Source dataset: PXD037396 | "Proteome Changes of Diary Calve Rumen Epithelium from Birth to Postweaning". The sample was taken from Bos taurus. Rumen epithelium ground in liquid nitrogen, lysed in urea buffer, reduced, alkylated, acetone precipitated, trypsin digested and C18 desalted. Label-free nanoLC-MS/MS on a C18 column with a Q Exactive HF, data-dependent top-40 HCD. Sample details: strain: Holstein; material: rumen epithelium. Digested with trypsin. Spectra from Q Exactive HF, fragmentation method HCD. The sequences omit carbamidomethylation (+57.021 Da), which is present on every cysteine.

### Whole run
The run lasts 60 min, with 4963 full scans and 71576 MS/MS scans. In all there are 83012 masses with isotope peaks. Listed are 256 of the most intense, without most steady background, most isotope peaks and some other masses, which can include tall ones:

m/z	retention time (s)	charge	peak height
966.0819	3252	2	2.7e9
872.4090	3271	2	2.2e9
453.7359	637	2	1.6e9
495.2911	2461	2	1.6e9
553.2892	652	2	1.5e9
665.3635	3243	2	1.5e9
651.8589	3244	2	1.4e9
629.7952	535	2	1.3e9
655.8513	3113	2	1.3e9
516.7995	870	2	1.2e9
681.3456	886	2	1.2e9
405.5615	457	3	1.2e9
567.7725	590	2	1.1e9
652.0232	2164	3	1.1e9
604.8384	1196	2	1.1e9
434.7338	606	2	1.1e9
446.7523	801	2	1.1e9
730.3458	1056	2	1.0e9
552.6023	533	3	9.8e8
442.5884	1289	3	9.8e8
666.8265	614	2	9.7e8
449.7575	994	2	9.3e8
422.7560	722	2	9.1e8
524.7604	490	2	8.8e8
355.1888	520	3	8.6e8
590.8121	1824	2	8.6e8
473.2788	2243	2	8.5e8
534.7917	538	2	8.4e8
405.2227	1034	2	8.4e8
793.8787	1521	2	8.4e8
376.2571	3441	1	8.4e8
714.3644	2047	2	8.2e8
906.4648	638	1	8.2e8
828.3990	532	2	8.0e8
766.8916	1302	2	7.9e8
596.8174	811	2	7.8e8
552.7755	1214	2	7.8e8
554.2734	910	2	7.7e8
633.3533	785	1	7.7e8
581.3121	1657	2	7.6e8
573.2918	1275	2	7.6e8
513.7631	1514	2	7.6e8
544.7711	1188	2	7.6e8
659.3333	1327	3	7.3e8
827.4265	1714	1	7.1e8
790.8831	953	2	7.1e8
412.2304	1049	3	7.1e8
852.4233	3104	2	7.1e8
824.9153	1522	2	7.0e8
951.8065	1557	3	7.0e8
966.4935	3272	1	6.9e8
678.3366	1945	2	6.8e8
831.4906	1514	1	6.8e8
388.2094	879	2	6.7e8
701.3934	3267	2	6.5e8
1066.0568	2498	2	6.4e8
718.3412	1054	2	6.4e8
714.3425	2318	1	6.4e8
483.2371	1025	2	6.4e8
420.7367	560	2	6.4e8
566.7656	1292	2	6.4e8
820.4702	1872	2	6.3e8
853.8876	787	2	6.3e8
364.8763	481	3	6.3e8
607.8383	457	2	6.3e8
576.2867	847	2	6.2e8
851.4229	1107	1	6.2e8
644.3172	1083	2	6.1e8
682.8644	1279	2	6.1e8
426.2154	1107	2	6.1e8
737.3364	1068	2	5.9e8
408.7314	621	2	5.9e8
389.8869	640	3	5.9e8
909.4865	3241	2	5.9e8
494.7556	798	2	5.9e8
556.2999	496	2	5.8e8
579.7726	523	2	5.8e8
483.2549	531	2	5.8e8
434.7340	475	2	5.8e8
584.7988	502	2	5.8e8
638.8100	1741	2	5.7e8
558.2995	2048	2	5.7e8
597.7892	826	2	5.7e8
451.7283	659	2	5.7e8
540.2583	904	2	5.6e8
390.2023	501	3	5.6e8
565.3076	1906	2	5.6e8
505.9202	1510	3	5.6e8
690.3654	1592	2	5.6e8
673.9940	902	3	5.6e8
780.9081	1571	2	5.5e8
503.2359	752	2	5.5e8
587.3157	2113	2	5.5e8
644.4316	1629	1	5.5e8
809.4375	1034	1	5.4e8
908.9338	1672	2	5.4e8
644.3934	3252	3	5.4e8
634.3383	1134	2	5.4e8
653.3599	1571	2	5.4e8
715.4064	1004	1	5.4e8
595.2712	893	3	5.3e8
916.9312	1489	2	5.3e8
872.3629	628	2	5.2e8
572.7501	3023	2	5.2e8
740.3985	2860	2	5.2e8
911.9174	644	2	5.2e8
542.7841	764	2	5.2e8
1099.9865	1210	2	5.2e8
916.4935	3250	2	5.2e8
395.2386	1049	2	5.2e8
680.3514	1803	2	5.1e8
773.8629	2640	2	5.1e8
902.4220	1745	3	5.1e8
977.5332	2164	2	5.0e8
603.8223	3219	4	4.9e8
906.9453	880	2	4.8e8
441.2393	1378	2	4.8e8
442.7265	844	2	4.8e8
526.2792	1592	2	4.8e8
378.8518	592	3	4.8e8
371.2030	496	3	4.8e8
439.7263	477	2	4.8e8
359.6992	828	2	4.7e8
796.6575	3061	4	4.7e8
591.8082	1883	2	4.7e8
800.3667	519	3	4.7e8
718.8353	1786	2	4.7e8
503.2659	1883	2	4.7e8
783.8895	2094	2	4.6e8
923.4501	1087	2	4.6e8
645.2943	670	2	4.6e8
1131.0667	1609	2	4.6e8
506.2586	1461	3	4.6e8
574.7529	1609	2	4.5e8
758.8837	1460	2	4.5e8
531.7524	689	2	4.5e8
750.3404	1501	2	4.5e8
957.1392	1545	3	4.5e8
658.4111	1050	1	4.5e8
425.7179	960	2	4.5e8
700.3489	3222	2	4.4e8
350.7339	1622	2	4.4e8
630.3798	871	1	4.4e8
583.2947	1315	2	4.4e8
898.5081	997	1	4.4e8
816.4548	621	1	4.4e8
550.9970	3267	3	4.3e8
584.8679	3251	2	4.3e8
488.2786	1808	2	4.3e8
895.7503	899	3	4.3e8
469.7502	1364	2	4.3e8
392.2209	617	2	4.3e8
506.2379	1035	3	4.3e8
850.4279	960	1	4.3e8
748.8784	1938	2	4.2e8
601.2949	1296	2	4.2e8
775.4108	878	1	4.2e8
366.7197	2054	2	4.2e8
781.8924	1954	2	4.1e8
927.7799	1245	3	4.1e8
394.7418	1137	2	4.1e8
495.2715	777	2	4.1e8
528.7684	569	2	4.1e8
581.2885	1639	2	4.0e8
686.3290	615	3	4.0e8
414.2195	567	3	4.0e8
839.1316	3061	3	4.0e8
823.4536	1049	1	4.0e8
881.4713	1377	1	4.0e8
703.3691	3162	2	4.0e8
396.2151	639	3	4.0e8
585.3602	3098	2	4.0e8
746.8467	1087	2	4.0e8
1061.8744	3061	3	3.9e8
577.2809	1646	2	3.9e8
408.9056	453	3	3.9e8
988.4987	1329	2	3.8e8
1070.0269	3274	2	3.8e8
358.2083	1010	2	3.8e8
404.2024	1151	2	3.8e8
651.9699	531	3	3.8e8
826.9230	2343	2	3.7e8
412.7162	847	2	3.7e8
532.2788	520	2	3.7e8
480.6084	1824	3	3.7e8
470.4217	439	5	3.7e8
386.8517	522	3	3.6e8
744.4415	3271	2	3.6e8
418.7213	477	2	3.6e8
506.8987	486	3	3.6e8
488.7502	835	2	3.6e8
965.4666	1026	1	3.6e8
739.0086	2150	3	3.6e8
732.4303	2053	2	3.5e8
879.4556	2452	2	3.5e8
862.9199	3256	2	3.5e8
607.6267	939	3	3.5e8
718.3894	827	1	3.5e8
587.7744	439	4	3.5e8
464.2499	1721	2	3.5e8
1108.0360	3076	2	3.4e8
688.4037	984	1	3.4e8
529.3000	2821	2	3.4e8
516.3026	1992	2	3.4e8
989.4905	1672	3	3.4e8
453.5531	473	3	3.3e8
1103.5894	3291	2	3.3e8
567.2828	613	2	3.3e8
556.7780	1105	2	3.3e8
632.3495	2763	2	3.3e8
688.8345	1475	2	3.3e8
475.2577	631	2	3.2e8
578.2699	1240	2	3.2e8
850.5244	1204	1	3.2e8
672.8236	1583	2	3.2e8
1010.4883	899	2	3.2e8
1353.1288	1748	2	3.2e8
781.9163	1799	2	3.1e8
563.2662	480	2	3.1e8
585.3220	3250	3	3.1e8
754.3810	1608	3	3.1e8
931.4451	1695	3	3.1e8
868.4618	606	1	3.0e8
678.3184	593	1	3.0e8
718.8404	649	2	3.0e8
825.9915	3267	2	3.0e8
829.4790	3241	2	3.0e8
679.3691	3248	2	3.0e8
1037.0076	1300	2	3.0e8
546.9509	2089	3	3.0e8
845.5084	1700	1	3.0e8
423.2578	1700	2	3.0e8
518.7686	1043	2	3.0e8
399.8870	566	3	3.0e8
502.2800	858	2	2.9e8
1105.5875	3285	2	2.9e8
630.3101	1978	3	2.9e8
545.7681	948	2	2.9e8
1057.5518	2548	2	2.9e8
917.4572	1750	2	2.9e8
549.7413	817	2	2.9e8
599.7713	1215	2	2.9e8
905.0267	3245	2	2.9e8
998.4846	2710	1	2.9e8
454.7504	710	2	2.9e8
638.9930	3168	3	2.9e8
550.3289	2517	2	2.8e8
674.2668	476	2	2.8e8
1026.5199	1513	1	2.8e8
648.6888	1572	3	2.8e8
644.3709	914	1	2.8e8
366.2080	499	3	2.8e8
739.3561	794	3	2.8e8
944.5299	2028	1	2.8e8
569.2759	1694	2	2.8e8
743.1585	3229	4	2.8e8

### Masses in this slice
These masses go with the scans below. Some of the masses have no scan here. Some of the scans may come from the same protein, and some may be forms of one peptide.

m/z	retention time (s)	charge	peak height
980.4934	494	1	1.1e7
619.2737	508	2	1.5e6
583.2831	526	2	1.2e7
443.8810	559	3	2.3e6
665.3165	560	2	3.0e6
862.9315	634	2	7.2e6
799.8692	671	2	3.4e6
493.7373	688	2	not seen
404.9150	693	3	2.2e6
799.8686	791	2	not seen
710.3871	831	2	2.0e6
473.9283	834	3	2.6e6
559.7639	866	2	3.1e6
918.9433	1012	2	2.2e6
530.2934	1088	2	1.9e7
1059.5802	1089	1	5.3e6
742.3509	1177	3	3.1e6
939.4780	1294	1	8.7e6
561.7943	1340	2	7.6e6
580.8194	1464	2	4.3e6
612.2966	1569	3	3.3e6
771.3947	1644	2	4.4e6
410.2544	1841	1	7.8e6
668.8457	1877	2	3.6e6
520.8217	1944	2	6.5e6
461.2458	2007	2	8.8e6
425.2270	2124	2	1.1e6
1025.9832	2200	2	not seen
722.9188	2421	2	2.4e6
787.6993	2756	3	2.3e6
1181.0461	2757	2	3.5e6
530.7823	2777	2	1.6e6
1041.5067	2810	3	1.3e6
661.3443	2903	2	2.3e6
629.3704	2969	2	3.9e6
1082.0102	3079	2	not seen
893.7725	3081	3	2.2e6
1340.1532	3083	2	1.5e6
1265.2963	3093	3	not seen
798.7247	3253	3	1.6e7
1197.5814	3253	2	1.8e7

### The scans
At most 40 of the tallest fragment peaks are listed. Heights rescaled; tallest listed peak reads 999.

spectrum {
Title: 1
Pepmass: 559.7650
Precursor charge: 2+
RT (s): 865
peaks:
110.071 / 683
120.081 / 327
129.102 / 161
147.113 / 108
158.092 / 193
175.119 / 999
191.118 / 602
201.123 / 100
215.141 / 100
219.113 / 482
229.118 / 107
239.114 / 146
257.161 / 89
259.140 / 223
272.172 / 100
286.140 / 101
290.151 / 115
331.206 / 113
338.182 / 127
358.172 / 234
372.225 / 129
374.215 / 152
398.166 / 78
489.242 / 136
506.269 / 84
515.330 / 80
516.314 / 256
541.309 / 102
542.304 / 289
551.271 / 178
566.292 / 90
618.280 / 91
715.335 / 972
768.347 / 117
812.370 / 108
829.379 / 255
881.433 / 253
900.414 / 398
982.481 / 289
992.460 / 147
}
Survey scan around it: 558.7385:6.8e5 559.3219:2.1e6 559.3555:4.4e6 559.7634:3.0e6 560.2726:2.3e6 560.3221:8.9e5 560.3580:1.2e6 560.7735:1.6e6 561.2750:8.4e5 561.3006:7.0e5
Fragment ions: 120.081 is F immonium | 158.092 is y1-NH3 | 175.119 is y1 | 191.118 is a2 | 219.113 is b2 | 290.151 is b3 | 358.172 is y6++ | 374.215 is y3 | 489.242 is y4 | 618.280 is y5 | 715.335 is y6 | 829.379 is y7 | 900.414 is y8
Proposed peptides:
1. AFANPEDAQR (confidence 99%)
Further peaks fit a co-eluting peptide: HTLSDVEYR (2+), giving 239.114 is b2 | 338.182 is y2 | 566.292 is y4 | 768.347 is y6 | 881.433 is y7 | 982.481 is y8

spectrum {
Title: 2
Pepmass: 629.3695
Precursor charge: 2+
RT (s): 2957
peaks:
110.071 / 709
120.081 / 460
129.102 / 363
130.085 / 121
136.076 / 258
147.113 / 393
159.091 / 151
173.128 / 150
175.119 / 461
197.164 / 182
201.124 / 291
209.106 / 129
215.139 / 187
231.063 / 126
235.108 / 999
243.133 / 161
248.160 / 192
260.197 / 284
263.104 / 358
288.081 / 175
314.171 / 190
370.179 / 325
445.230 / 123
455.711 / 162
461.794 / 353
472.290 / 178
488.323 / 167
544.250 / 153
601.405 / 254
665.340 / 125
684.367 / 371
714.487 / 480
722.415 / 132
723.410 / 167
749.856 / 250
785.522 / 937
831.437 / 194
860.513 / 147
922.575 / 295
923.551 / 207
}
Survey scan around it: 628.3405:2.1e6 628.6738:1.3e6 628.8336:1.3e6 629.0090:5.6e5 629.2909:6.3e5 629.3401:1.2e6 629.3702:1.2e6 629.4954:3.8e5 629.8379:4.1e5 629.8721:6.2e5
Fragment ions: 110.071 is H immonium | 120.081 is F immonium | 175.119 is y1 | 461.794 is y8++ | 488.323 is y4 | 544.250 is b5 | 601.405 is y5 | 714.487 is y6 | 785.522 is y7 | 922.575 is y8
Proposed peptides:
1. TSFHALISILR (confidence 99%)

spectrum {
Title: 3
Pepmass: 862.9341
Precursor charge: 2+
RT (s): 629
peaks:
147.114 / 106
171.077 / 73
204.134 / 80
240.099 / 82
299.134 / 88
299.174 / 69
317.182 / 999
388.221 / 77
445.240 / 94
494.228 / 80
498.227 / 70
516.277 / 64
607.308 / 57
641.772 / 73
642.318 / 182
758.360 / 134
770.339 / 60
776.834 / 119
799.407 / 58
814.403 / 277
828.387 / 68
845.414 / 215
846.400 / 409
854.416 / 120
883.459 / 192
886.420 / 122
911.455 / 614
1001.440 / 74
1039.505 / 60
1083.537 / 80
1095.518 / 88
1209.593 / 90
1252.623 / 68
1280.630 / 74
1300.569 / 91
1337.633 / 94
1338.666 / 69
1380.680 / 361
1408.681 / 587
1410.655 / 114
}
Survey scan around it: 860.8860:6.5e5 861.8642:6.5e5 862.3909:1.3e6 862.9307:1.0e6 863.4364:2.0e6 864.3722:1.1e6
Fragment ions: 147.114 is y1 | 171.077 is internal P(+15.99)G | 204.134 is y2 | 299.134 is internal P(+15.99)GQ | 317.182 is y3 | 388.221 is y4 | 445.240 is y5 | 498.227 is internal P(+15.99)GQAGA | 516.277 is y6 | 642.318 is b6 | 814.403 is y9 | 854.416 is precursor-NH3++ | 883.459 is a9 | 911.455 is b9 | 1083.537 is y12 | 1209.593 is b12 | 1252.623 is a13 | 1280.630 is b13 | 1337.633 is b14 | 1380.680 is a15 | 1408.681 is b15
Proposed peptides:
1. RGELGEP(+15.99)GVP(+15.99)GQAGAP(+15.99)GK (confidence 40%)

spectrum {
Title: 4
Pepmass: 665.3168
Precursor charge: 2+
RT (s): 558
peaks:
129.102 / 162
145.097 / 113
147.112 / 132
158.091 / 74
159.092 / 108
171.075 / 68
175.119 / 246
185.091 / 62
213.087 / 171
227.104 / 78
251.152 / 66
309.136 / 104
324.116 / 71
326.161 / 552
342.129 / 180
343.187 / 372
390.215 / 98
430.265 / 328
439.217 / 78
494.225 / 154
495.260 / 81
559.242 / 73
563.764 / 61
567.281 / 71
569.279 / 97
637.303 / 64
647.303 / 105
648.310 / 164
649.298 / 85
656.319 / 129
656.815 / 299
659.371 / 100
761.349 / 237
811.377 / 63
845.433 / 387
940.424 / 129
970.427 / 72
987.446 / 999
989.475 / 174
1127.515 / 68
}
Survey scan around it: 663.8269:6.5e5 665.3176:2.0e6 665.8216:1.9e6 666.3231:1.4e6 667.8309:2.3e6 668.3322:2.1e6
Fragment ions: 158.091 is y1-NH3 | 159.092 is W immonium | 175.119 is y1 | 227.104 is internal PE | 326.161 is b2-NH3 | 343.187 is b2 | 390.215 is y3 | 494.225 is y9++ | 563.764 is y10-NH3++ | 569.279 is b4 | 647.303 is y5 | 656.319 is precursor-H2O++ | 761.349 is y7 | 811.377 is b7 | 940.424 is b8 | 970.427 is y9-NH3 | 987.446 is y9
Proposed peptides:
1. WRPEGGQEQSR (confidence 99%)

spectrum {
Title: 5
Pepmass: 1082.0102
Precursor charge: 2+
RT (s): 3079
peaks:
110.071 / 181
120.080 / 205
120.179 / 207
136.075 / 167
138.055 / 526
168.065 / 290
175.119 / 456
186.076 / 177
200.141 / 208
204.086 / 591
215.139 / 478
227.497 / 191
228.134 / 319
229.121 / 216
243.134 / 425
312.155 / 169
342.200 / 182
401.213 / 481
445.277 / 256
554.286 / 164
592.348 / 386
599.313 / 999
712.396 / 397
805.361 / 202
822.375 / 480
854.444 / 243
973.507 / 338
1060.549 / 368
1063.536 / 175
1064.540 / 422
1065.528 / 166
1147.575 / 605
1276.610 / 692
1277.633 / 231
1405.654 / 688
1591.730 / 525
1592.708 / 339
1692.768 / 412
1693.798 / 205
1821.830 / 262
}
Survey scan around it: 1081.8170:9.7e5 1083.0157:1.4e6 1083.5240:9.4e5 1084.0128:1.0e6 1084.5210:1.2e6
Fragment ions: 120.080 is F immonium | 175.119 is y1 | 215.139 is a2 | 243.134 is b2 | 342.200 is b3 | 401.213 is y3 | 554.286 is b5-H2O | 599.313 is y5 | 712.396 is y6 | 973.507 is y9 | 1060.549 is y10 | 1147.575 is y11 | 1276.610 is y12 | 1405.654 is y13 | 1591.730 is y14 | 1692.768 is y15 | 1821.830 is y16
Proposed peptides:
1. EIVETWEESSGGFLPTPER (confidence 99%)

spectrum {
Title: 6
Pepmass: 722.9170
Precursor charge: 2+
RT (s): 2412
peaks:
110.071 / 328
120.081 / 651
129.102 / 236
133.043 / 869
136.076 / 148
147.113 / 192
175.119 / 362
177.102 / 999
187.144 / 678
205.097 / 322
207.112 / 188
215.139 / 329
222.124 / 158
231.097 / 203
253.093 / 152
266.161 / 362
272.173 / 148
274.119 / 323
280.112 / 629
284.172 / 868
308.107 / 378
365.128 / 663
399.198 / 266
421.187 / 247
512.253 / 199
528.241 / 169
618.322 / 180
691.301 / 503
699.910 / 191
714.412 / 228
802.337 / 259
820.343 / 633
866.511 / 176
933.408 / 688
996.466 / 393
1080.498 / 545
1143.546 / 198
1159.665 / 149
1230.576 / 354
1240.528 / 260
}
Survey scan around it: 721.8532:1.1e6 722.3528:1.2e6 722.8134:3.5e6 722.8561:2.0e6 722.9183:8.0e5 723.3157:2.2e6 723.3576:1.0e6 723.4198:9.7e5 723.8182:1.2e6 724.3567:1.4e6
Fragment ions: 175.119 is y1 | 512.253 is b4 | 714.412 is precursor-NH3++ | 1159.665 is y11
Proposed peptides:
1. REPEPPLAIPGLR (confidence 75%)
Further peaks fit a co-eluting peptide: GFCFLEYEDHK (2+), giving 147.113 is y1 | 205.097 is b2 | 284.172 is y2 | 365.128 is b3 | 399.198 is y3 | 528.241 is y4 | 691.301 is y5 | 820.343 is y6 | 1080.498 is y8 | 1240.528 is y9

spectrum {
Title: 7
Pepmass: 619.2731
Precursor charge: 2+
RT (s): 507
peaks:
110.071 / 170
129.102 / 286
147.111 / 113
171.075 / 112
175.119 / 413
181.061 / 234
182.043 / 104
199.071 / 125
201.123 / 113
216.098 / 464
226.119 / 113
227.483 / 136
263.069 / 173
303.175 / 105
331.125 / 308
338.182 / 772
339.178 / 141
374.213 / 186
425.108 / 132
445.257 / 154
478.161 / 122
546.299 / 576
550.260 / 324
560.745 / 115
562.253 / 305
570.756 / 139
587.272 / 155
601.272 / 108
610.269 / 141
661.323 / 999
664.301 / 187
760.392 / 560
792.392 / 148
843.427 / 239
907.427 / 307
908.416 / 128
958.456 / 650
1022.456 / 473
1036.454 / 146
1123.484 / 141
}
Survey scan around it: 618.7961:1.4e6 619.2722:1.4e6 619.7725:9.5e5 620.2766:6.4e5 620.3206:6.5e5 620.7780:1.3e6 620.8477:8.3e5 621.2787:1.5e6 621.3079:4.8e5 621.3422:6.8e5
Fragment ions: 175.119 is y1 | 199.071 is b2-NH3 | 216.098 is b2 | 263.069 is internal DM(+15.99) | 303.175 is y2 | 331.125 is b3 | 374.213 is y3 | 445.257 is y4 | 478.161 is b4 | 546.299 is y5 | 610.269 is precursor-H2O++ | 661.323 is y6 | 760.392 is y7 | 843.427 is y8-CH4SO | 907.427 is y8 | 958.456 is y9-CH4SO | 1022.456 is y9
Proposed peptides:
1. SQDM(+15.99)VDTAAQR (confidence 99%)

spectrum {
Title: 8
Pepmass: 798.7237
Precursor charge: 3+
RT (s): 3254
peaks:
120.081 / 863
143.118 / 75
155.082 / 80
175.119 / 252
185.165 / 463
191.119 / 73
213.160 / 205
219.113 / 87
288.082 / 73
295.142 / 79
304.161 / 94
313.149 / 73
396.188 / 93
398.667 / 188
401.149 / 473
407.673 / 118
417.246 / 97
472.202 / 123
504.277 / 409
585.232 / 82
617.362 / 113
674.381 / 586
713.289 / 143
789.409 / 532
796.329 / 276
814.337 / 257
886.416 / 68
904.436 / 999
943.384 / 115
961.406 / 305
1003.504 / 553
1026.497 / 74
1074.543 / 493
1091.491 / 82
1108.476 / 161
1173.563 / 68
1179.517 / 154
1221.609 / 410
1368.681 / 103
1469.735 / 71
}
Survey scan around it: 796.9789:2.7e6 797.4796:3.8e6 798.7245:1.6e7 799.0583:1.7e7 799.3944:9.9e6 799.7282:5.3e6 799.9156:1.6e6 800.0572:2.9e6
Fragment ions: 120.081 is F immonium | 155.082 is internal PG | 175.119 is y1 | 185.165 is a2 | 191.119 is internal FA-CO | 213.160 is b2 | 219.113 is internal FA | 288.082 is internal DDG | 295.142 is internal FF | 304.161 is y2 | 313.149 is internal PSQ | 396.188 is internal TFF | 401.149 is internal PGMD | 417.246 is y3 | 504.277 is y4 | 585.232 is internal PGMDPS | 617.362 is y5 | 674.381 is y6 | 789.409 is y7 | 904.436 is y8 | 1003.504 is y9 | 1026.497 is b10 | 1074.543 is y10 | 1173.563 is b11 | 1221.609 is y11 | 1368.681 is y12 | 1469.735 is y13
Proposed peptides:
1. LVPGMDPSQTFFAVDDGLSLER (confidence 99%)

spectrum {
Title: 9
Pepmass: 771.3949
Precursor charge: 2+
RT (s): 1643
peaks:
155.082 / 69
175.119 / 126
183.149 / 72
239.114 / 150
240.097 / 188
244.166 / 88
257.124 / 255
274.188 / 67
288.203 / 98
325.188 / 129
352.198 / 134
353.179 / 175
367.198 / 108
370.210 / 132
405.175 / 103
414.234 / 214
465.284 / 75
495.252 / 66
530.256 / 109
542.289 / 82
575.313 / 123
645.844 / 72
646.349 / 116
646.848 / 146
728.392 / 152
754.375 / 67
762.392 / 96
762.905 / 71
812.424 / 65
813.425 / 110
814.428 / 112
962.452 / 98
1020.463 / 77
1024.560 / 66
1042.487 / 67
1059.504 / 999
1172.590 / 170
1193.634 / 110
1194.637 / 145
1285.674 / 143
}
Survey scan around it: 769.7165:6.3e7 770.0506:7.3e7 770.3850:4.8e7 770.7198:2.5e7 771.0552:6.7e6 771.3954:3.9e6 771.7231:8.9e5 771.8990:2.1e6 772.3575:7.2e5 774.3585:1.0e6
Fragment ions: 155.082 is internal PG | 175.119 is y1 | 239.114 is b2-H2O | 240.097 is b2-NH3 | 257.124 is b2 | 288.203 is y2 | 352.198 is b3-H2O | 353.179 is b3-NH3 | 370.210 is b3 | 465.284 is b4-H2O | 530.256 is y10++ | 575.313 is y5 | 762.392 is precursor-H2O++ | 962.452 is y9 | 1042.487 is y10-NH3 | 1059.504 is y10 | 1172.590 is y11 | 1285.674 is y12
Proposed peptides:
1. QQILPGNTDSAEIR (confidence 99%)

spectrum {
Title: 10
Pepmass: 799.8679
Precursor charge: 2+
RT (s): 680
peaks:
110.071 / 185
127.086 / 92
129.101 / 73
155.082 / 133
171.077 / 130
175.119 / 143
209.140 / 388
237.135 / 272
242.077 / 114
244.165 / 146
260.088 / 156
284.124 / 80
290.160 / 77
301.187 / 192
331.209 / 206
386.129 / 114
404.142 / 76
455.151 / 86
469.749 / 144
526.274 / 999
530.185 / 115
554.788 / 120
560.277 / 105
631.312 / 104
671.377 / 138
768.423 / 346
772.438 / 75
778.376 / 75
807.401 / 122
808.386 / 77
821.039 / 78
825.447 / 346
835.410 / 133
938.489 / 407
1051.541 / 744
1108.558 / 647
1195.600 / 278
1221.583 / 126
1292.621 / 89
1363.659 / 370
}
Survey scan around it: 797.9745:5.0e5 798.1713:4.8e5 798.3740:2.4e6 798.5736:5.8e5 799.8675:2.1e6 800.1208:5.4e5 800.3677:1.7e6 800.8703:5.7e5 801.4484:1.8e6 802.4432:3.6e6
Fragment ions: 127.086 is internal GP-CO | 129.101 is y1-H2O | 155.082 is internal GP | 171.077 is internal GP(+15.99) | 242.077 is b3-H2O | 244.165 is y2 | 260.088 is b3 | 284.124 is internal GP(+15.99)P(+15.99) | 301.187 is y3 | 386.129 is b5-H2O | 404.142 is b5 | 469.749 is y10++ | 526.274 is y11++ | 530.185 is b7-H2O | 554.788 is y12++ | 671.377 is y7 | 768.423 is y8 | 825.447 is y9 | 938.489 is y10 | 1051.541 is y11 | 1108.558 is y12 | 1195.600 is y13
Proposed peptides:
1. GSDGSSGP(+15.99)P(+15.99)GPP(+15.99)GSIGPK (confidence 75%)

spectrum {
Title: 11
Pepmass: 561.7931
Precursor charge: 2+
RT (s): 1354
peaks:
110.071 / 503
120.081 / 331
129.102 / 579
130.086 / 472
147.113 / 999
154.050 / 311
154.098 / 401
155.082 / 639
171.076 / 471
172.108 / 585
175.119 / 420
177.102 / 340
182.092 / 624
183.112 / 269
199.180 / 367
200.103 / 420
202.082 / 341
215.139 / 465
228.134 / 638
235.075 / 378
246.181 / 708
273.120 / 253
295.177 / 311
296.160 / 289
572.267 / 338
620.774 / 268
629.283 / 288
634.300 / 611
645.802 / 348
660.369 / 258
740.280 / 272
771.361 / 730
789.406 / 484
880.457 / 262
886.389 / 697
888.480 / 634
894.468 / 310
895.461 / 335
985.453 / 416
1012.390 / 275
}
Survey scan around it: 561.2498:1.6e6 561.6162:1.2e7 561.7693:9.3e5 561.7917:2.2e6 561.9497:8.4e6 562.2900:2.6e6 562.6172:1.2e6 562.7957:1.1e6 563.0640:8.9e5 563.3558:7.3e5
Fragment ions: none made
Proposed peptides: no peptide assigned

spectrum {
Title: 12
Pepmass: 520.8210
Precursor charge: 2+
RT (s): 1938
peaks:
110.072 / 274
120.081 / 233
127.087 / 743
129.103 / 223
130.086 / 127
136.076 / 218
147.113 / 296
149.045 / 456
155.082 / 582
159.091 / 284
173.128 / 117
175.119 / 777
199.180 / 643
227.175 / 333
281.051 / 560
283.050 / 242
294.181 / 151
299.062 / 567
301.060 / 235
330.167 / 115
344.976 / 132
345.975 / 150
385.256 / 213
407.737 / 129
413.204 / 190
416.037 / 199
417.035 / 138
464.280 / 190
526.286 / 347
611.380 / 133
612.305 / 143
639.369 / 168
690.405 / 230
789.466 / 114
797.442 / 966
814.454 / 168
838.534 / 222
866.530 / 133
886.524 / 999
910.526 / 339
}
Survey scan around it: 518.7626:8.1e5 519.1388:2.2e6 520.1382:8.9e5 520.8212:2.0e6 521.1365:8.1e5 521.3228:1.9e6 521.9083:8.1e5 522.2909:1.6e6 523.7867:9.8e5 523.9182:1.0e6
Fragment ions: 159.091 is W immonium | 175.119 is y1 | 199.180 is a2 | 227.175 is b2 | 385.256 is y3 | 407.737 is y6++ | 464.280 is y7++ | 797.442 is y6-NH3 | 838.534 is a7 | 866.530 is b7 | 910.526 is y7-NH3
Proposed peptides:
1. ILSWRPLR (confidence 95%)

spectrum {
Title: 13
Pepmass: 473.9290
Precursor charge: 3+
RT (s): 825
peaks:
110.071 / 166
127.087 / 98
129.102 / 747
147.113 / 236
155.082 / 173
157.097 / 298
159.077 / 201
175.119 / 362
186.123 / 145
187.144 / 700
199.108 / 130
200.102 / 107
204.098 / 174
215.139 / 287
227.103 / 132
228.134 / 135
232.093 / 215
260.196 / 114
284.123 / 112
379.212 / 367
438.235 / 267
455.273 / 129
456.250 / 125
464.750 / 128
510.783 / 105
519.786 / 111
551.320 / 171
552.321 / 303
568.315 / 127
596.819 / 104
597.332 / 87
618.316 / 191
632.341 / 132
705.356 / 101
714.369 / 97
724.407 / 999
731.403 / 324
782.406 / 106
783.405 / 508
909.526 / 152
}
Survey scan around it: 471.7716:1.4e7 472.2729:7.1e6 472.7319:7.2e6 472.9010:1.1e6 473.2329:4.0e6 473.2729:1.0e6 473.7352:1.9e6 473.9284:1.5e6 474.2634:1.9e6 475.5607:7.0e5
Fragment ions: 129.102 is a2 | 157.097 is b2 | 175.119 is y1 | 228.134 is b3 | 284.123 is internal GPE | 510.783 is y10-H2O++ | 519.786 is y10++ | 568.315 is y11++ | 596.819 is y12++ | 632.341 is y13++ | 724.407 is y7 | 909.526 is y9
Proposed peptides:
1. GVAGPEGKPGLQGPR (confidence 99%)

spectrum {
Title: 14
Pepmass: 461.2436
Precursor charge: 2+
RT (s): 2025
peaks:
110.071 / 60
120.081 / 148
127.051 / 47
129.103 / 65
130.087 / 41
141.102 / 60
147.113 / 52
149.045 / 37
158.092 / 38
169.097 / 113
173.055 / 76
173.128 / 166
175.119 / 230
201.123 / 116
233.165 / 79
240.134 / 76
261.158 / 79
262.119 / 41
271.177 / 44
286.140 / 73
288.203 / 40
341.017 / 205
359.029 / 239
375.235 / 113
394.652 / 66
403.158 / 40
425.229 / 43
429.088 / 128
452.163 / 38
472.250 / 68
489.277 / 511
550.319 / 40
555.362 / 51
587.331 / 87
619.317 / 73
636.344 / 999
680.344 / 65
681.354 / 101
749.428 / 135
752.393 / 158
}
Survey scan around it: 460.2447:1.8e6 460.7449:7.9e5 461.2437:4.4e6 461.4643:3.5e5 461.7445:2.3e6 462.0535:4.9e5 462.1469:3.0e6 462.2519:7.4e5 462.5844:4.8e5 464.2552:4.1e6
Fragment ions: 120.081 is F immonium | 158.092 is y1-NH3 | 173.055 is b2 | 173.128 is internal SI-CO | 175.119 is y1 | 201.123 is internal SI | 233.165 is internal IF-CO | 261.158 is internal IF | 262.119 is internal FN | 271.177 is y2-NH3 | 286.140 is b3 | 288.203 is y2 | 375.235 is y3 | 472.250 is y4-NH3 | 489.277 is y4 | 619.317 is y5-NH3 | 636.344 is y5 | 749.428 is y6
Proposed peptides:
1. GDIFNSIR (confidence 99%)

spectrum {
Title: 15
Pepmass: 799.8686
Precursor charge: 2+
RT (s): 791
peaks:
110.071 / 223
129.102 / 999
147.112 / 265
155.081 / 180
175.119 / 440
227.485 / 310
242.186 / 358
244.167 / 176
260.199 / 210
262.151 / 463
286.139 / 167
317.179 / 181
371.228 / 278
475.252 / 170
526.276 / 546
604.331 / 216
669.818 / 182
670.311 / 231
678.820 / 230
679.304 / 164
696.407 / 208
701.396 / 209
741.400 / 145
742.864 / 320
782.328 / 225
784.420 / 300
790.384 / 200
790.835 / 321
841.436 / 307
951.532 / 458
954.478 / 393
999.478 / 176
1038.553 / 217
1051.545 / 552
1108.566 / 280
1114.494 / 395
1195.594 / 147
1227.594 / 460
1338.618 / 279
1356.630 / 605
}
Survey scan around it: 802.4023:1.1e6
Fragment ions: 129.102 is y1-H2O | 147.112 is y1 | 317.179 is y3 | 526.276 is y11++ | 784.420 is y8 | 841.436 is y9 | 954.478 is y10 | 1051.545 is y11 | 1108.566 is y12 | 1195.594 is y13
Proposed peptides:
1. GSDGSSGPP(+15.99)GPP(+15.99)GSIGP(+15.99)K (confidence 25%)
2. GSDGSSGPP(+15.99)GP(+15.99)P(+15.99)GSIGPK (confidence 15%)
The site of the modification is ambiguous.

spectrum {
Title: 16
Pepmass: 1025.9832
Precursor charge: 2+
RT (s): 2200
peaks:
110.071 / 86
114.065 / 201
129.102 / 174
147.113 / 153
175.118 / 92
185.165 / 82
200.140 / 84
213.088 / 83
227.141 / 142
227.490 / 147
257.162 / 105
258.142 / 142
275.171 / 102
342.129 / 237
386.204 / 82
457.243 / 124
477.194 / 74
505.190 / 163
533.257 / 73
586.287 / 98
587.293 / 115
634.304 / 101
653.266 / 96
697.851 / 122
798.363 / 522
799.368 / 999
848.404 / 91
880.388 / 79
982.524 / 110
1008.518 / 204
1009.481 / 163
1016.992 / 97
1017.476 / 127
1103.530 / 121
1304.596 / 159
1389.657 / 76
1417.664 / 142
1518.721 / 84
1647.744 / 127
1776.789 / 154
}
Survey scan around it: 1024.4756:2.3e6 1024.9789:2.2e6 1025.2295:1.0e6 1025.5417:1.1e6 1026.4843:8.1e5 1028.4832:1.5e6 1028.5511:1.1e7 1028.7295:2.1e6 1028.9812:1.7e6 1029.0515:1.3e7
Fragment ions: 129.102 is y1-H2O | 147.113 is y1 | 227.141 is b2 | 257.162 is y2-H2O | 258.142 is y2-NH3 | 275.171 is y2 | 386.204 is y3-H2O | 533.257 is y4 | 634.304 is y5 | 697.851 is y11++ | 848.404 is y14++ | 880.388 is b15-NH3++ | 1016.992 is precursor-H2O++ | 1017.476 is precursor-NH3++ | 1304.596 is b11 | 1417.664 is b12 | 1518.721 is b13 | 1647.744 is b14 | 1776.789 is b15
Proposed peptides:
1. (+42.01)-ALEGEDVRDYNLTEEQK (confidence 99%)

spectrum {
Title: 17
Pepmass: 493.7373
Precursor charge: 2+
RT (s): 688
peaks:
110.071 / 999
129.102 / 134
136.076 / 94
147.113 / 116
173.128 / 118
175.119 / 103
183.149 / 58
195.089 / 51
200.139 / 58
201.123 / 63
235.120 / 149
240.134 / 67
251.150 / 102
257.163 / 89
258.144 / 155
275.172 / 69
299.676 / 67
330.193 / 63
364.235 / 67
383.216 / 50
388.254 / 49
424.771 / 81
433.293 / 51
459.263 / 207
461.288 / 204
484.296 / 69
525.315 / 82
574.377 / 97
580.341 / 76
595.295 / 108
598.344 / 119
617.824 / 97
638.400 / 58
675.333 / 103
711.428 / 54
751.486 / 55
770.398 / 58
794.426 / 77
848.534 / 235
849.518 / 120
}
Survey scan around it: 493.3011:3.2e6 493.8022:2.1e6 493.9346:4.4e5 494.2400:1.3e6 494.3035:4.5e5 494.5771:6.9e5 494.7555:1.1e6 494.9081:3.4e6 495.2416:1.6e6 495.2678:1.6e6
Fragment ions: 110.071 is H immonium | 136.076 is Y immonium | 175.119 is y1 | 201.123 is a2 | 383.216 is y3 | 595.295 is y5
Proposed peptides:
1. LDYPDHAR (confidence 90%)
Further peaks fit a co-eluting peptide: HPLLHIQK (2+), giving 147.113 is y1 | 235.120 is b2 | 275.172 is y2 | 388.254 is y3 | 461.288 is b4 | 525.315 is y4 | 598.344 is b5 | 638.400 is y5 | 711.428 is b6 | 751.486 is y6 | 848.534 is y7

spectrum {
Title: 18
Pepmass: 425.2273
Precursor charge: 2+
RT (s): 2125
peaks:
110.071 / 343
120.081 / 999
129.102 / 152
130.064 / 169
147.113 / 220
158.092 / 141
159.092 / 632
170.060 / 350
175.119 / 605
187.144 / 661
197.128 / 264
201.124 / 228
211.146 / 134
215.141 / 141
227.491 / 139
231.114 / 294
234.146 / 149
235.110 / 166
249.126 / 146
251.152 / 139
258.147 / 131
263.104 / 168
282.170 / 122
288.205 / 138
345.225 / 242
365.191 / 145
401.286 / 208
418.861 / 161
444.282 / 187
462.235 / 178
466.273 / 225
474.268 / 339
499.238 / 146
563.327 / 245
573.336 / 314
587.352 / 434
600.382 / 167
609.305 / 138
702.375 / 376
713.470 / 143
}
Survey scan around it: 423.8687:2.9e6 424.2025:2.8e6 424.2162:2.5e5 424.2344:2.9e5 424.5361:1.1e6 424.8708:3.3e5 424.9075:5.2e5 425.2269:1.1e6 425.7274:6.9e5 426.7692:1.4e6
Fragment ions: 120.081 is F immonium | 158.092 is y1-NH3 | 175.119 is y1 | 235.110 is a2 | 263.104 is b2 | 345.225 is y3 | 474.268 is y4 | 587.352 is y5 | 702.375 is y6
Proposed peptides:
1. FDIEIGR (confidence 50%)
2. FDIELGR (confidence 50%)
Mass alone cannot separate the I and L versions.

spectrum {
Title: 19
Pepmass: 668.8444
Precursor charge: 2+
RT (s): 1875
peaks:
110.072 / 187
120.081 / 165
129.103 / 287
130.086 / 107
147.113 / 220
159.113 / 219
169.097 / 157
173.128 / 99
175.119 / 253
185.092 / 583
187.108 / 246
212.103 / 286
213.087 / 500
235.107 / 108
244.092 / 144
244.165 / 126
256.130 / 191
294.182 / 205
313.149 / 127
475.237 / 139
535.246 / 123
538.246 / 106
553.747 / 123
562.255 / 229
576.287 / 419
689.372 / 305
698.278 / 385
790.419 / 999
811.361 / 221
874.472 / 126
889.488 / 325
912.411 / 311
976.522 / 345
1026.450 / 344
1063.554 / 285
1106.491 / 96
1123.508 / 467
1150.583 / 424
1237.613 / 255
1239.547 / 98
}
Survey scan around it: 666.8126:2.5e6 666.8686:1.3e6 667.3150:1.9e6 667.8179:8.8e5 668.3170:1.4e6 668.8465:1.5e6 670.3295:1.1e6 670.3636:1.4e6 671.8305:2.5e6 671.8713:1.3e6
Fragment ions: 159.113 is a2 | 169.097 is b2-H2O | 175.119 is y1 | 187.108 is b2 | 256.130 is b3-H2O | 475.237 is y3 | 576.287 is y4 | 689.372 is y5 | 790.419 is y6 | 889.488 is y7 | 976.522 is y8 | 1063.554 is y9 | 1150.583 is y10 | 1237.613 is y11
Proposed peptides:
1. VSSSSVTITWNR (confidence 99%)

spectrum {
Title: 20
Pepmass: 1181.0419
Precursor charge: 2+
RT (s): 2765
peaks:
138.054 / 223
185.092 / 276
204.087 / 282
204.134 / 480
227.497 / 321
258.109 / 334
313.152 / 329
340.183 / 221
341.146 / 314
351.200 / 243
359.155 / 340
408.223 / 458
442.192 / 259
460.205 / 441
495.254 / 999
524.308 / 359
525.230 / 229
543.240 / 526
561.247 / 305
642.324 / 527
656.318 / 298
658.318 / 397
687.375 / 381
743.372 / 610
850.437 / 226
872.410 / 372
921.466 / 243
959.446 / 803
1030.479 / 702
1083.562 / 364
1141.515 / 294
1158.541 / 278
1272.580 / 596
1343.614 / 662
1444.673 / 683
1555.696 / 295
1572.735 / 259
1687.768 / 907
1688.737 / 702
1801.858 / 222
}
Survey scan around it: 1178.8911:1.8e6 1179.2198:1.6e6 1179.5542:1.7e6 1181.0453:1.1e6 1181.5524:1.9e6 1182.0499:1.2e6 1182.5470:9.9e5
Fragment ions: 185.092 is b2-H2O | 204.134 is y2 | 258.109 is internal QE | 313.152 is b3-H2O | 341.146 is internal TQE-H2O | 351.200 is y3 | 359.155 is internal TQE | 408.223 is y4 | 442.192 is b4-H2O | 460.205 is b4 | 495.254 is y5 | 543.240 is b5-H2O | 561.247 is b5 | 642.324 is y6 | 656.318 is b6-H2O | 743.372 is y7 | 872.410 is y8 | 959.446 is y9 | 1030.479 is y10 | 1141.515 is y11-NH3 | 1158.541 is y11 | 1272.580 is y12 | 1343.614 is y13 | 1444.673 is y14 | 1555.696 is y15-NH3 | 1572.735 is y15 | 1687.768 is y16
Proposed peptides:
1. TTQETIDQTANQASETFSGFGK (confidence 99%)

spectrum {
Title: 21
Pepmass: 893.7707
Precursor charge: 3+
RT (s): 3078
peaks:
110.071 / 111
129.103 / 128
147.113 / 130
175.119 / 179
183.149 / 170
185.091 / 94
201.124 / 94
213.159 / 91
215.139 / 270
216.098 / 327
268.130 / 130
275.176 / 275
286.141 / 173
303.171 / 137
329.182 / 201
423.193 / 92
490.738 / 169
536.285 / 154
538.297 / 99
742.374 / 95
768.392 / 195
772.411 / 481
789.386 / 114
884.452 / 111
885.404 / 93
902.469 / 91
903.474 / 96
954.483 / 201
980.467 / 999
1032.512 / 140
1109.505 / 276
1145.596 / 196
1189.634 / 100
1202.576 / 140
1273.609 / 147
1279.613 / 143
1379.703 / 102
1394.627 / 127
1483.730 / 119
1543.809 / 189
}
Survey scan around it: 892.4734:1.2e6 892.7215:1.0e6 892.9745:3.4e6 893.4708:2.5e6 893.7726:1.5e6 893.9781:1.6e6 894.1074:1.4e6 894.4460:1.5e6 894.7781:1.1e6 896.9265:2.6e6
Fragment ions: 175.119 is y1 | 201.124 is internal TV | 213.159 is internal LV | 216.098 is b2 | 286.141 is internal LDG | 329.182 is b3 | 490.738 is y8++ | 538.297 is y4 | 768.392 is y6 | 980.467 is y8 | 1109.505 is y9 | 1279.613 is y11 | 1394.627 is y12
Proposed peptides:
1. SQLVSGEATVAELDGLEPDTEYTVR (confidence 90%)

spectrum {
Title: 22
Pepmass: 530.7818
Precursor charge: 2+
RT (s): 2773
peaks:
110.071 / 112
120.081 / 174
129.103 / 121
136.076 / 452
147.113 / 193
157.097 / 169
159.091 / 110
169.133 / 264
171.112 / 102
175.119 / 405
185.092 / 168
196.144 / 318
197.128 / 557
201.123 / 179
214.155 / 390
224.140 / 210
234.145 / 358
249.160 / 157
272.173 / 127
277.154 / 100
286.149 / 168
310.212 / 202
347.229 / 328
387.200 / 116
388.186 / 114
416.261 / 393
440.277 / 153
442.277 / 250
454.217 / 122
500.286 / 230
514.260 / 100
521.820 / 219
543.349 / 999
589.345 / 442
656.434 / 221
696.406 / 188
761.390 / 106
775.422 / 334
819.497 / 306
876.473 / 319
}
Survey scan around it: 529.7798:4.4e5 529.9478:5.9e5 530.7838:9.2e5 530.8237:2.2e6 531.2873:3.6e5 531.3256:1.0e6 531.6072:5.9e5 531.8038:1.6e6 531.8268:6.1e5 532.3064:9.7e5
Fragment ions: 120.081 is F immonium | 157.097 is a2 | 159.091 is W immonium | 175.119 is y1 | 185.092 is b2 | 272.173 is y2 | 442.277 is y4 | 589.345 is y5 | 775.422 is y6 | 876.473 is y7
Proposed peptides:
1. SPTWFGIPR (confidence 99%)
Further peaks fit a co-eluting peptide: QLYLPVLSK (2+), giving 147.113 is y1 | 234.145 is y2 | 347.229 is y3 | 543.349 is y5 | 656.434 is y6 | 819.497 is y7

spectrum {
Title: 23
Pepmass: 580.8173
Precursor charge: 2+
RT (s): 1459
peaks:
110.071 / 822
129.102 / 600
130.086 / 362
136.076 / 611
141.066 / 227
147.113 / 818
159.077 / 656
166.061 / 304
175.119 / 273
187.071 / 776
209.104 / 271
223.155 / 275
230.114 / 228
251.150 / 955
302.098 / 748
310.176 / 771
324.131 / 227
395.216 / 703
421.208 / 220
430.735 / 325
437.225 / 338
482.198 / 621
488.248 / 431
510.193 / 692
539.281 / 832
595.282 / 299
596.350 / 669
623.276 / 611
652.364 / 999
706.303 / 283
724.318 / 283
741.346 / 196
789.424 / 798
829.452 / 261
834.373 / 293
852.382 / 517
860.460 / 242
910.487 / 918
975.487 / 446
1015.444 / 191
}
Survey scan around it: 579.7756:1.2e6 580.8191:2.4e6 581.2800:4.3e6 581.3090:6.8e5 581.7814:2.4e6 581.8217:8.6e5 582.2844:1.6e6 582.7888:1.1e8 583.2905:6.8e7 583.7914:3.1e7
Fragment ions: 110.071 is H immonium | 175.119 is y1 | 223.155 is a2 | 251.150 is b2 | 437.225 is b3 | 596.350 is y6 | 910.487 is y8
Proposed peptides:
1. LHWQPVPGAR (confidence 90%)

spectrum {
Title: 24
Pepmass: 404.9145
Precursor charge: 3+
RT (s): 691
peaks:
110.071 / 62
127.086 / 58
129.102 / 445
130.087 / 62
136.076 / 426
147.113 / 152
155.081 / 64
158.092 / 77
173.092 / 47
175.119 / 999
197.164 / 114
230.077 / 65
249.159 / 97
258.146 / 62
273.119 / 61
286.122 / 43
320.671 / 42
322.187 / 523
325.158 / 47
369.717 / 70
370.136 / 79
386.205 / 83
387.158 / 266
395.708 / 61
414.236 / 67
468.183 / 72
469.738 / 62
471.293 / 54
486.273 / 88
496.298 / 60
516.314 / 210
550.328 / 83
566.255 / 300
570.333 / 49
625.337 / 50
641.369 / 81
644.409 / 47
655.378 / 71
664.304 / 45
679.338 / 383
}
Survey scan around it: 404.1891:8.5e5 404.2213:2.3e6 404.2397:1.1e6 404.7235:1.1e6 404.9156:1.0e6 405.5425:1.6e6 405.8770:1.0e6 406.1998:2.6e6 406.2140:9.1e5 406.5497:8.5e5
Fragment ions: 129.102 is y1-H2O | 130.087 is y1-NH3 | 147.113 is y1 | 320.671 is b5++
Proposed peptides:
1. VKDFKTVIIK plus a sodium ion in place of a proton (+21.982 Da), site not determined (confidence 40%)
2. KKIVESGVPQK (confidence 5%)
The fragments do not clearly separate these candidates.

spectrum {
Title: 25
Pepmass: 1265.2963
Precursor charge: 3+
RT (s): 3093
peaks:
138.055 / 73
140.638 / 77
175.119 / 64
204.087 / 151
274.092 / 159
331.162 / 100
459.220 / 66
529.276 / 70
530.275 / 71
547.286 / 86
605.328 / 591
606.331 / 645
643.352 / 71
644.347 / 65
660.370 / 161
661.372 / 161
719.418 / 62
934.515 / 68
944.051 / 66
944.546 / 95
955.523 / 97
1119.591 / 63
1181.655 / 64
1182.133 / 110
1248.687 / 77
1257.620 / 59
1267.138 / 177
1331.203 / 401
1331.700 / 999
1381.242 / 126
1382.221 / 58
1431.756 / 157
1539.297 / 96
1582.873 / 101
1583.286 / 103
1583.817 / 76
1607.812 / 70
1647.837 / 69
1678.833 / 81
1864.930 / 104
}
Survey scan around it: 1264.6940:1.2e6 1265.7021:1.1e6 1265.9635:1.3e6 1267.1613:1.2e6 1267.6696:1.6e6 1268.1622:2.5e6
Fragment ions: 175.119 is y1 | 944.546 is y18++ | 1182.133 is y23++ | 1331.700 is y26++ | 1381.242 is y27++ | 1431.756 is y28++ | 1539.297 is y30++
Proposed peptides:
1. TDNGLESSQTVPSDSTATDIVGLRPGTSYQ(+0.98)VAVSALR (confidence 35%)

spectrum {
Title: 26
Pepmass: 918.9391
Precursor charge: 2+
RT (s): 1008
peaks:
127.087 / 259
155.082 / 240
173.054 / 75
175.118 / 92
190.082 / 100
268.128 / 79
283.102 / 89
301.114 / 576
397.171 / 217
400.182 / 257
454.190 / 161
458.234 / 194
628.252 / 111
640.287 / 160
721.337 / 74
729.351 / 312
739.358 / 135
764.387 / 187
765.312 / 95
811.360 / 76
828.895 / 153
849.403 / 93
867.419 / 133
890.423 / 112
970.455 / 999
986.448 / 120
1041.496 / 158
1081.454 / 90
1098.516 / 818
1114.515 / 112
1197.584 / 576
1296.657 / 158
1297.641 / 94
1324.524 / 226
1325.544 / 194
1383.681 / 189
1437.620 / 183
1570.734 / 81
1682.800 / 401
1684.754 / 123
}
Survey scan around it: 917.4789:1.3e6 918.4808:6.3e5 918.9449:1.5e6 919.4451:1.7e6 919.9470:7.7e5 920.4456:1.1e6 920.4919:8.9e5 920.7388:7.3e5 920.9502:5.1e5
Fragment ions: 127.087 is a2 | 155.082 is b2 | 175.118 is y1 | 268.128 is b3 | 397.171 is internal PP(+15.99)GE | 454.190 is b5 | 458.234 is y4 | 640.287 is b7 | 729.351 is y7 | 739.358 is b8 | 849.403 is b10-H2O | 867.419 is b10 | 890.423 is y19++ | 970.455 is y10 | 1041.496 is y11 | 1098.516 is y12 | 1197.584 is y13 | 1296.657 is y14 | 1383.681 is y15 | 1682.800 is y18
Proposed peptides:
1. GPP(+15.99)GESVVGAP(+15.99)GAP(+15.99)GTPGER (confidence 75%)

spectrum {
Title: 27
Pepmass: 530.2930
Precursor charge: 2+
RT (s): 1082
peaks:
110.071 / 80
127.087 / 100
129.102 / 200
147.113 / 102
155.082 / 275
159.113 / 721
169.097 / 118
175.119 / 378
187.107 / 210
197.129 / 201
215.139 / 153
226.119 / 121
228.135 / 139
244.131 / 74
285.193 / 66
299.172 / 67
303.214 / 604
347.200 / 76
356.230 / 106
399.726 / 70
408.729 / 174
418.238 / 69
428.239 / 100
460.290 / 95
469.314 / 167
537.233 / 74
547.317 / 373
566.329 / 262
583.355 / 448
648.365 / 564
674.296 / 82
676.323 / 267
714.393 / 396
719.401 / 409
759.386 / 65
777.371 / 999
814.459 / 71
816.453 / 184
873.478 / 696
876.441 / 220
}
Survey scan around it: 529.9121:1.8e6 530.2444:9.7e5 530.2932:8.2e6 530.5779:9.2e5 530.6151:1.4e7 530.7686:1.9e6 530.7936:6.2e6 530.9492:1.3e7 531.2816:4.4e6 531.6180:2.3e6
Fragment ions: 127.087 is internal GP-CO | 155.082 is internal GP | 159.113 is a2 | 169.097 is b2-H2O | 175.119 is y1 | 187.107 is b2 | 197.129 is internal LT-H2O | 215.139 is internal LT | 226.119 is b3-H2O | 244.131 is b3 | 347.200 is y3 | 399.726 is y8-H2O++ | 408.729 is y8++ | 428.239 is y9-H2O++ | 460.290 is y4 | 547.317 is y5 | 648.365 is y6 | 719.401 is y7 | 816.453 is y8 | 873.478 is y9
Proposed peptides:
1. SVGPATSLTAR (confidence 99%)
Further peaks fit a co-eluting peptide: KGVAINMVTEEDKR (3+), giving 285.193 is b3 | 303.214 is y2 | 356.230 is b4 | 418.238 is y3 | 469.314 is b5 | 583.355 is b6 | 676.323 is y5 | 714.393 is b7 | 777.371 is y6 | 876.441 is y7

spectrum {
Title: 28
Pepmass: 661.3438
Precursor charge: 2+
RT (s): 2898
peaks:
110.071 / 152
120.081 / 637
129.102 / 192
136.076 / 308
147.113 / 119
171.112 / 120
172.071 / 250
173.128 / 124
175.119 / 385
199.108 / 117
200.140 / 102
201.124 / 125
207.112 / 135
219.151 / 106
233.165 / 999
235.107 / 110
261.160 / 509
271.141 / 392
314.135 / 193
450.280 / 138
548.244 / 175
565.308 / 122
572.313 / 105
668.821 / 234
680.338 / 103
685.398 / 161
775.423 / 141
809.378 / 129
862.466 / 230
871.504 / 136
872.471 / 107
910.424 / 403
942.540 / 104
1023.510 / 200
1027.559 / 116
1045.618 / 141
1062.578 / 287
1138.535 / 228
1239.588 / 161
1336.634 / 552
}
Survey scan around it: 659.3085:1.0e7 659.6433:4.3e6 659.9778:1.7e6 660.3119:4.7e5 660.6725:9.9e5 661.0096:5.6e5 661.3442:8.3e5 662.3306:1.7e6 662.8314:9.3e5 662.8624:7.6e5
Fragment ions: none made
Proposed peptides: not identified
A peptide near this m/z would explain some peaks: LFVGNLPTDITEDDFKR (3+), giving 175.119 is y1 | 261.160 is b2 | 450.280 is y3 | 565.308 is y4 | 680.338 is y5 | 809.378 is y6 | 910.424 is y7 | 1023.510 is y8 | 1138.535 is y9 | 1239.588 is y10 | 1336.634 is y11

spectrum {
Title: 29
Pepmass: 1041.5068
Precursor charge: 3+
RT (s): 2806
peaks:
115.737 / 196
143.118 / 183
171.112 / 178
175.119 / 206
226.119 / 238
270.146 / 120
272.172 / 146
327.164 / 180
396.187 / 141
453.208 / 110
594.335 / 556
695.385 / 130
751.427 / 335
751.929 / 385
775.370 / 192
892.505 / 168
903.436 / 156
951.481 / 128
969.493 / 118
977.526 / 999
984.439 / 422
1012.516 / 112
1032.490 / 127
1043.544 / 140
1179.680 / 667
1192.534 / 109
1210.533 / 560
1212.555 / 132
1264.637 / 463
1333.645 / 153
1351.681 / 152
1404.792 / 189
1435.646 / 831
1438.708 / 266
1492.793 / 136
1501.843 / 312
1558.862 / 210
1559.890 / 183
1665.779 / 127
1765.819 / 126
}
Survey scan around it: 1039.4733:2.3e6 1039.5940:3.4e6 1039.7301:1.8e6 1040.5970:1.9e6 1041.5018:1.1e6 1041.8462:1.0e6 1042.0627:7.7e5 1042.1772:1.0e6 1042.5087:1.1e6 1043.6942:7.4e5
Fragment ions: 143.118 is a2 | 171.112 is b2 | 327.164 is b4-H2O | 984.439 is y8 | 1192.534 is y10-H2O | 1210.533 is y10 | 1435.646 is y12
Proposed peptides:
1. AVSSLAAALCQTALTTQPQPEPCSVHCPK (confidence 60%)

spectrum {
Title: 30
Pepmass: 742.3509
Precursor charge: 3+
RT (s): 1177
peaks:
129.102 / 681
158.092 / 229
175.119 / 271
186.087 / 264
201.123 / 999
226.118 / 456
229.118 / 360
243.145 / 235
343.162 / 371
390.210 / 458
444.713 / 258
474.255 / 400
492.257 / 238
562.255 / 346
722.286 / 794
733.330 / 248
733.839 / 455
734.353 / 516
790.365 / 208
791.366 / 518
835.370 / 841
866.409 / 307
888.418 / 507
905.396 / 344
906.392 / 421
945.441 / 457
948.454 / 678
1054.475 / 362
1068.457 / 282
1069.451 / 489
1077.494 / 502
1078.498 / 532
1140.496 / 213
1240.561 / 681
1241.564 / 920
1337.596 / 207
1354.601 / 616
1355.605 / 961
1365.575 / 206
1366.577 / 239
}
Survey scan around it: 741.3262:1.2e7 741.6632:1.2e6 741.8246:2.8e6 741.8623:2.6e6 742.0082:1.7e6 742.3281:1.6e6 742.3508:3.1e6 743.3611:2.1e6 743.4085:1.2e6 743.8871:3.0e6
Fragment ions: 129.102 is y1-H2O | 444.713 is y9++ | 562.255 is b5 | 791.366 is y8 | 888.418 is y9 | 1054.475 is y20-NH3++
Proposed peptides:
1. VM(+15.99)VTDAERSMISPSGSCGPVK picked at isotope +1 (confidence 30%)
2. VMVTDAERSM(+15.99)ISPSGSCGPVK picked at isotope +1 (confidence 30%)
The site of the modification is ambiguous.

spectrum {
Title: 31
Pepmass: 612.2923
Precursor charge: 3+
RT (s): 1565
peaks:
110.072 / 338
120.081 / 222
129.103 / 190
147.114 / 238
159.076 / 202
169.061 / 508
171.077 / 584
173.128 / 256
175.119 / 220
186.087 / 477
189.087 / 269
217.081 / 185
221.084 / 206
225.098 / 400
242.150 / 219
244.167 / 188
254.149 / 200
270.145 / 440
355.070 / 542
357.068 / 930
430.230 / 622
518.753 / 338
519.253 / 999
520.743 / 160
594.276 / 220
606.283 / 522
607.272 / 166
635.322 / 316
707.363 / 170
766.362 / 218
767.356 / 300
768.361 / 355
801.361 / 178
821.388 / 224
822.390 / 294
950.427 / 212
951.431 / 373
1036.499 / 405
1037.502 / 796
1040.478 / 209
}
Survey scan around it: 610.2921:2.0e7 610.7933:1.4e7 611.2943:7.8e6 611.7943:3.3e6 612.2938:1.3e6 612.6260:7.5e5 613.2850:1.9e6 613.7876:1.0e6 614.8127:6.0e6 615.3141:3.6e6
Fragment ions: 175.119 is y1 | 270.145 is b5-H2O++ | 606.283 is y6 | 801.361 is b7
Proposed peptides:
1. KLEGEDEVESLGAESSR (confidence 60%)

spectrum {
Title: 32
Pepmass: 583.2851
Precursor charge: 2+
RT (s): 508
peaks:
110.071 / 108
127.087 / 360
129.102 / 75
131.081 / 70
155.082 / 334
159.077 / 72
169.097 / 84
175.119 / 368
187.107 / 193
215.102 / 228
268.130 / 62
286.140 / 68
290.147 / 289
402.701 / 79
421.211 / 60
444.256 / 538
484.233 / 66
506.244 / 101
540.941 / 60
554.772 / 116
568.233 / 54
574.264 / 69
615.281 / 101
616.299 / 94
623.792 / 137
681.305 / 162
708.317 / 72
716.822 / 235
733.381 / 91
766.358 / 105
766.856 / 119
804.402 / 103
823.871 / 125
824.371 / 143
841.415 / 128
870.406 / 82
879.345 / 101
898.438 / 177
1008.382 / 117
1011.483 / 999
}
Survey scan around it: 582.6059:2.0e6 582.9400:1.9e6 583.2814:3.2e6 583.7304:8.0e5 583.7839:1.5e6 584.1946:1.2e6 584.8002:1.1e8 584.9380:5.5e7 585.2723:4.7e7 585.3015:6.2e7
Fragment ions: 127.087 is a2 | 155.082 is b2 | 175.119 is y1 | 268.130 is b3 | 421.211 is y8++ | 444.256 is y4 | 506.244 is y10++ | 554.772 is y11++ | 568.233 is internal P(+15.99)GPQGD | 616.299 is y6 | 841.415 is y8 | 898.438 is y9 | 1011.483 is y10
Proposed peptides:
1. GPP(+15.99)GPQGDP(+15.99)GVR (confidence 75%)

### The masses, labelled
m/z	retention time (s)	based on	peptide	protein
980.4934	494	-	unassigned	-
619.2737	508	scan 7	SQDM(+15.99)VDTAAQR	COL7A1
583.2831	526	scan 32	GPP(+15.99)GPQGDP(+15.99)GVR (uncertain)	COL7A1, if the peptide is right
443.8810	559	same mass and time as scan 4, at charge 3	WRPEGGQEQSR	COL7A1
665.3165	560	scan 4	WRPEGGQEQSR	COL7A1
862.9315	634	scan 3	RGELGEP(+15.99)GVP(+15.99)GQAGAP(+15.99)GK (only a guess)	COL7A1, if the peptide is right
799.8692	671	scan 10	GSDGSSGP(+15.99)P(+15.99)GPP(+15.99)GSIGPK (uncertain)	COL7A1, if the peptide is right
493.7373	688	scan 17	LDYPDHAR	TMEM79
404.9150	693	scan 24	VKDFKTVIIK with a sodium ion in place of a proton (+21.982 Da); the site is not settled (only a guess)	SNX2, if the peptide is right
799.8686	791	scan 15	GSDGSSGPP(+15.99)GPP(+15.99)GSIGP(+15.99)K (only a guess)	COL7A1, if the peptide is right
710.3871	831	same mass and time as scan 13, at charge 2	GVAGPEGKPGLQGPR	COL7A1
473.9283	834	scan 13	GVAGPEGKPGLQGPR	COL7A1
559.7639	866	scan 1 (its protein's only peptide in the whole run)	AFANPEDAQR	PTGES (rests on one peptide)
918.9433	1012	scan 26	GPP(+15.99)GESVVGAP(+15.99)GAP(+15.99)GTPGER (uncertain)	COL7A1, if the peptide is right
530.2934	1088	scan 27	SVGPATSLTAR	COL7A1
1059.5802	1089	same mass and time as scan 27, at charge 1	SVGPATSLTAR	COL7A1
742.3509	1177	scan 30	VM(+15.99)VTDAERSMISPSGSCGPVK picked at isotope +1 (only a guess)	GTF2I, if the peptide is right
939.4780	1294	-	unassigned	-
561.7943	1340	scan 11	unassigned	-
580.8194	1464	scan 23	LHWQPVPGAR	COL7A1
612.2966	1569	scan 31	KLEGEDEVESLGAESSR (uncertain)	TMEM79, if the peptide is right
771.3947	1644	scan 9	QQILPGNTDSAEIR	COL7A1
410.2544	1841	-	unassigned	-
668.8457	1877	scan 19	VSSSSVTITWNR	COL7A1
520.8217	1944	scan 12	ILSWRPLR	COL7A1
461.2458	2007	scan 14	GDIFNSIR	COL7A1
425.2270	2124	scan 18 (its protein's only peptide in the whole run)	FDIEIGR (I or L uncertain)	WNK1 (rests on one peptide)
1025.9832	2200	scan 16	(+42.01)-ALEGEDVRDYNLTEEQK	ZBTB8OS
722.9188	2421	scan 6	REPEPPLAIPGLR (uncertain)	COL7A1, if the peptide is right
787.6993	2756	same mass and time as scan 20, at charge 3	TTQETIDQTANQASETFSGFGK	ADIRF
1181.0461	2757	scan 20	TTQETIDQTANQASETFSGFGK	ADIRF
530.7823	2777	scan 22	SPTWFGIPR	GTF2I
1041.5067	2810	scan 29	AVSSLAAALCQTALTTQPQPEPCSVHCPK (uncertain)	COL7A1, if the peptide is right
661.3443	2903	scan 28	unassigned	-
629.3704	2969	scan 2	TSFHALISILR	SLC25A11
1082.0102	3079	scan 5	EIVETWEESSGGFLPTPER	COL7A1
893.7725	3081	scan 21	SQLVSGEATVAELDGLEPDTEYTVR	COL7A1
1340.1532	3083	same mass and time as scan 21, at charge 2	SQLVSGEATVAELDGLEPDTEYTVR	COL7A1
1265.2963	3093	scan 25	TDNGLESSQTVPSDSTATDIVGLRPGTSYQ(+0.98)VAVSALR (only a guess)	COL7A1, if the peptide is right
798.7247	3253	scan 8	LVPGMDPSQTFFAVDDGLSLER	COL7A1
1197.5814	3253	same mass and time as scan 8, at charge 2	LVPGMDPSQTFFAVDDGLSLER	COL7A1

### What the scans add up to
- Scans 4, 5, 7, 8, 9, 12, 13, 14, 19, 21, 23 and 27: 12 peptides of Collagen alpha-1(VII) chain (COL7A1, A0AAA9TK71). These scans cover residues 152-162, 401-411, 694-705, 725-749, 816-829, 882-891, 897-907, 983-990, 1168-1175, 1200-1221, 1948-1966 and 2146-2160 of its 2930 residues. Scans 3, 6, 10, 15, 25, 26, 29 and 32 may belong here too.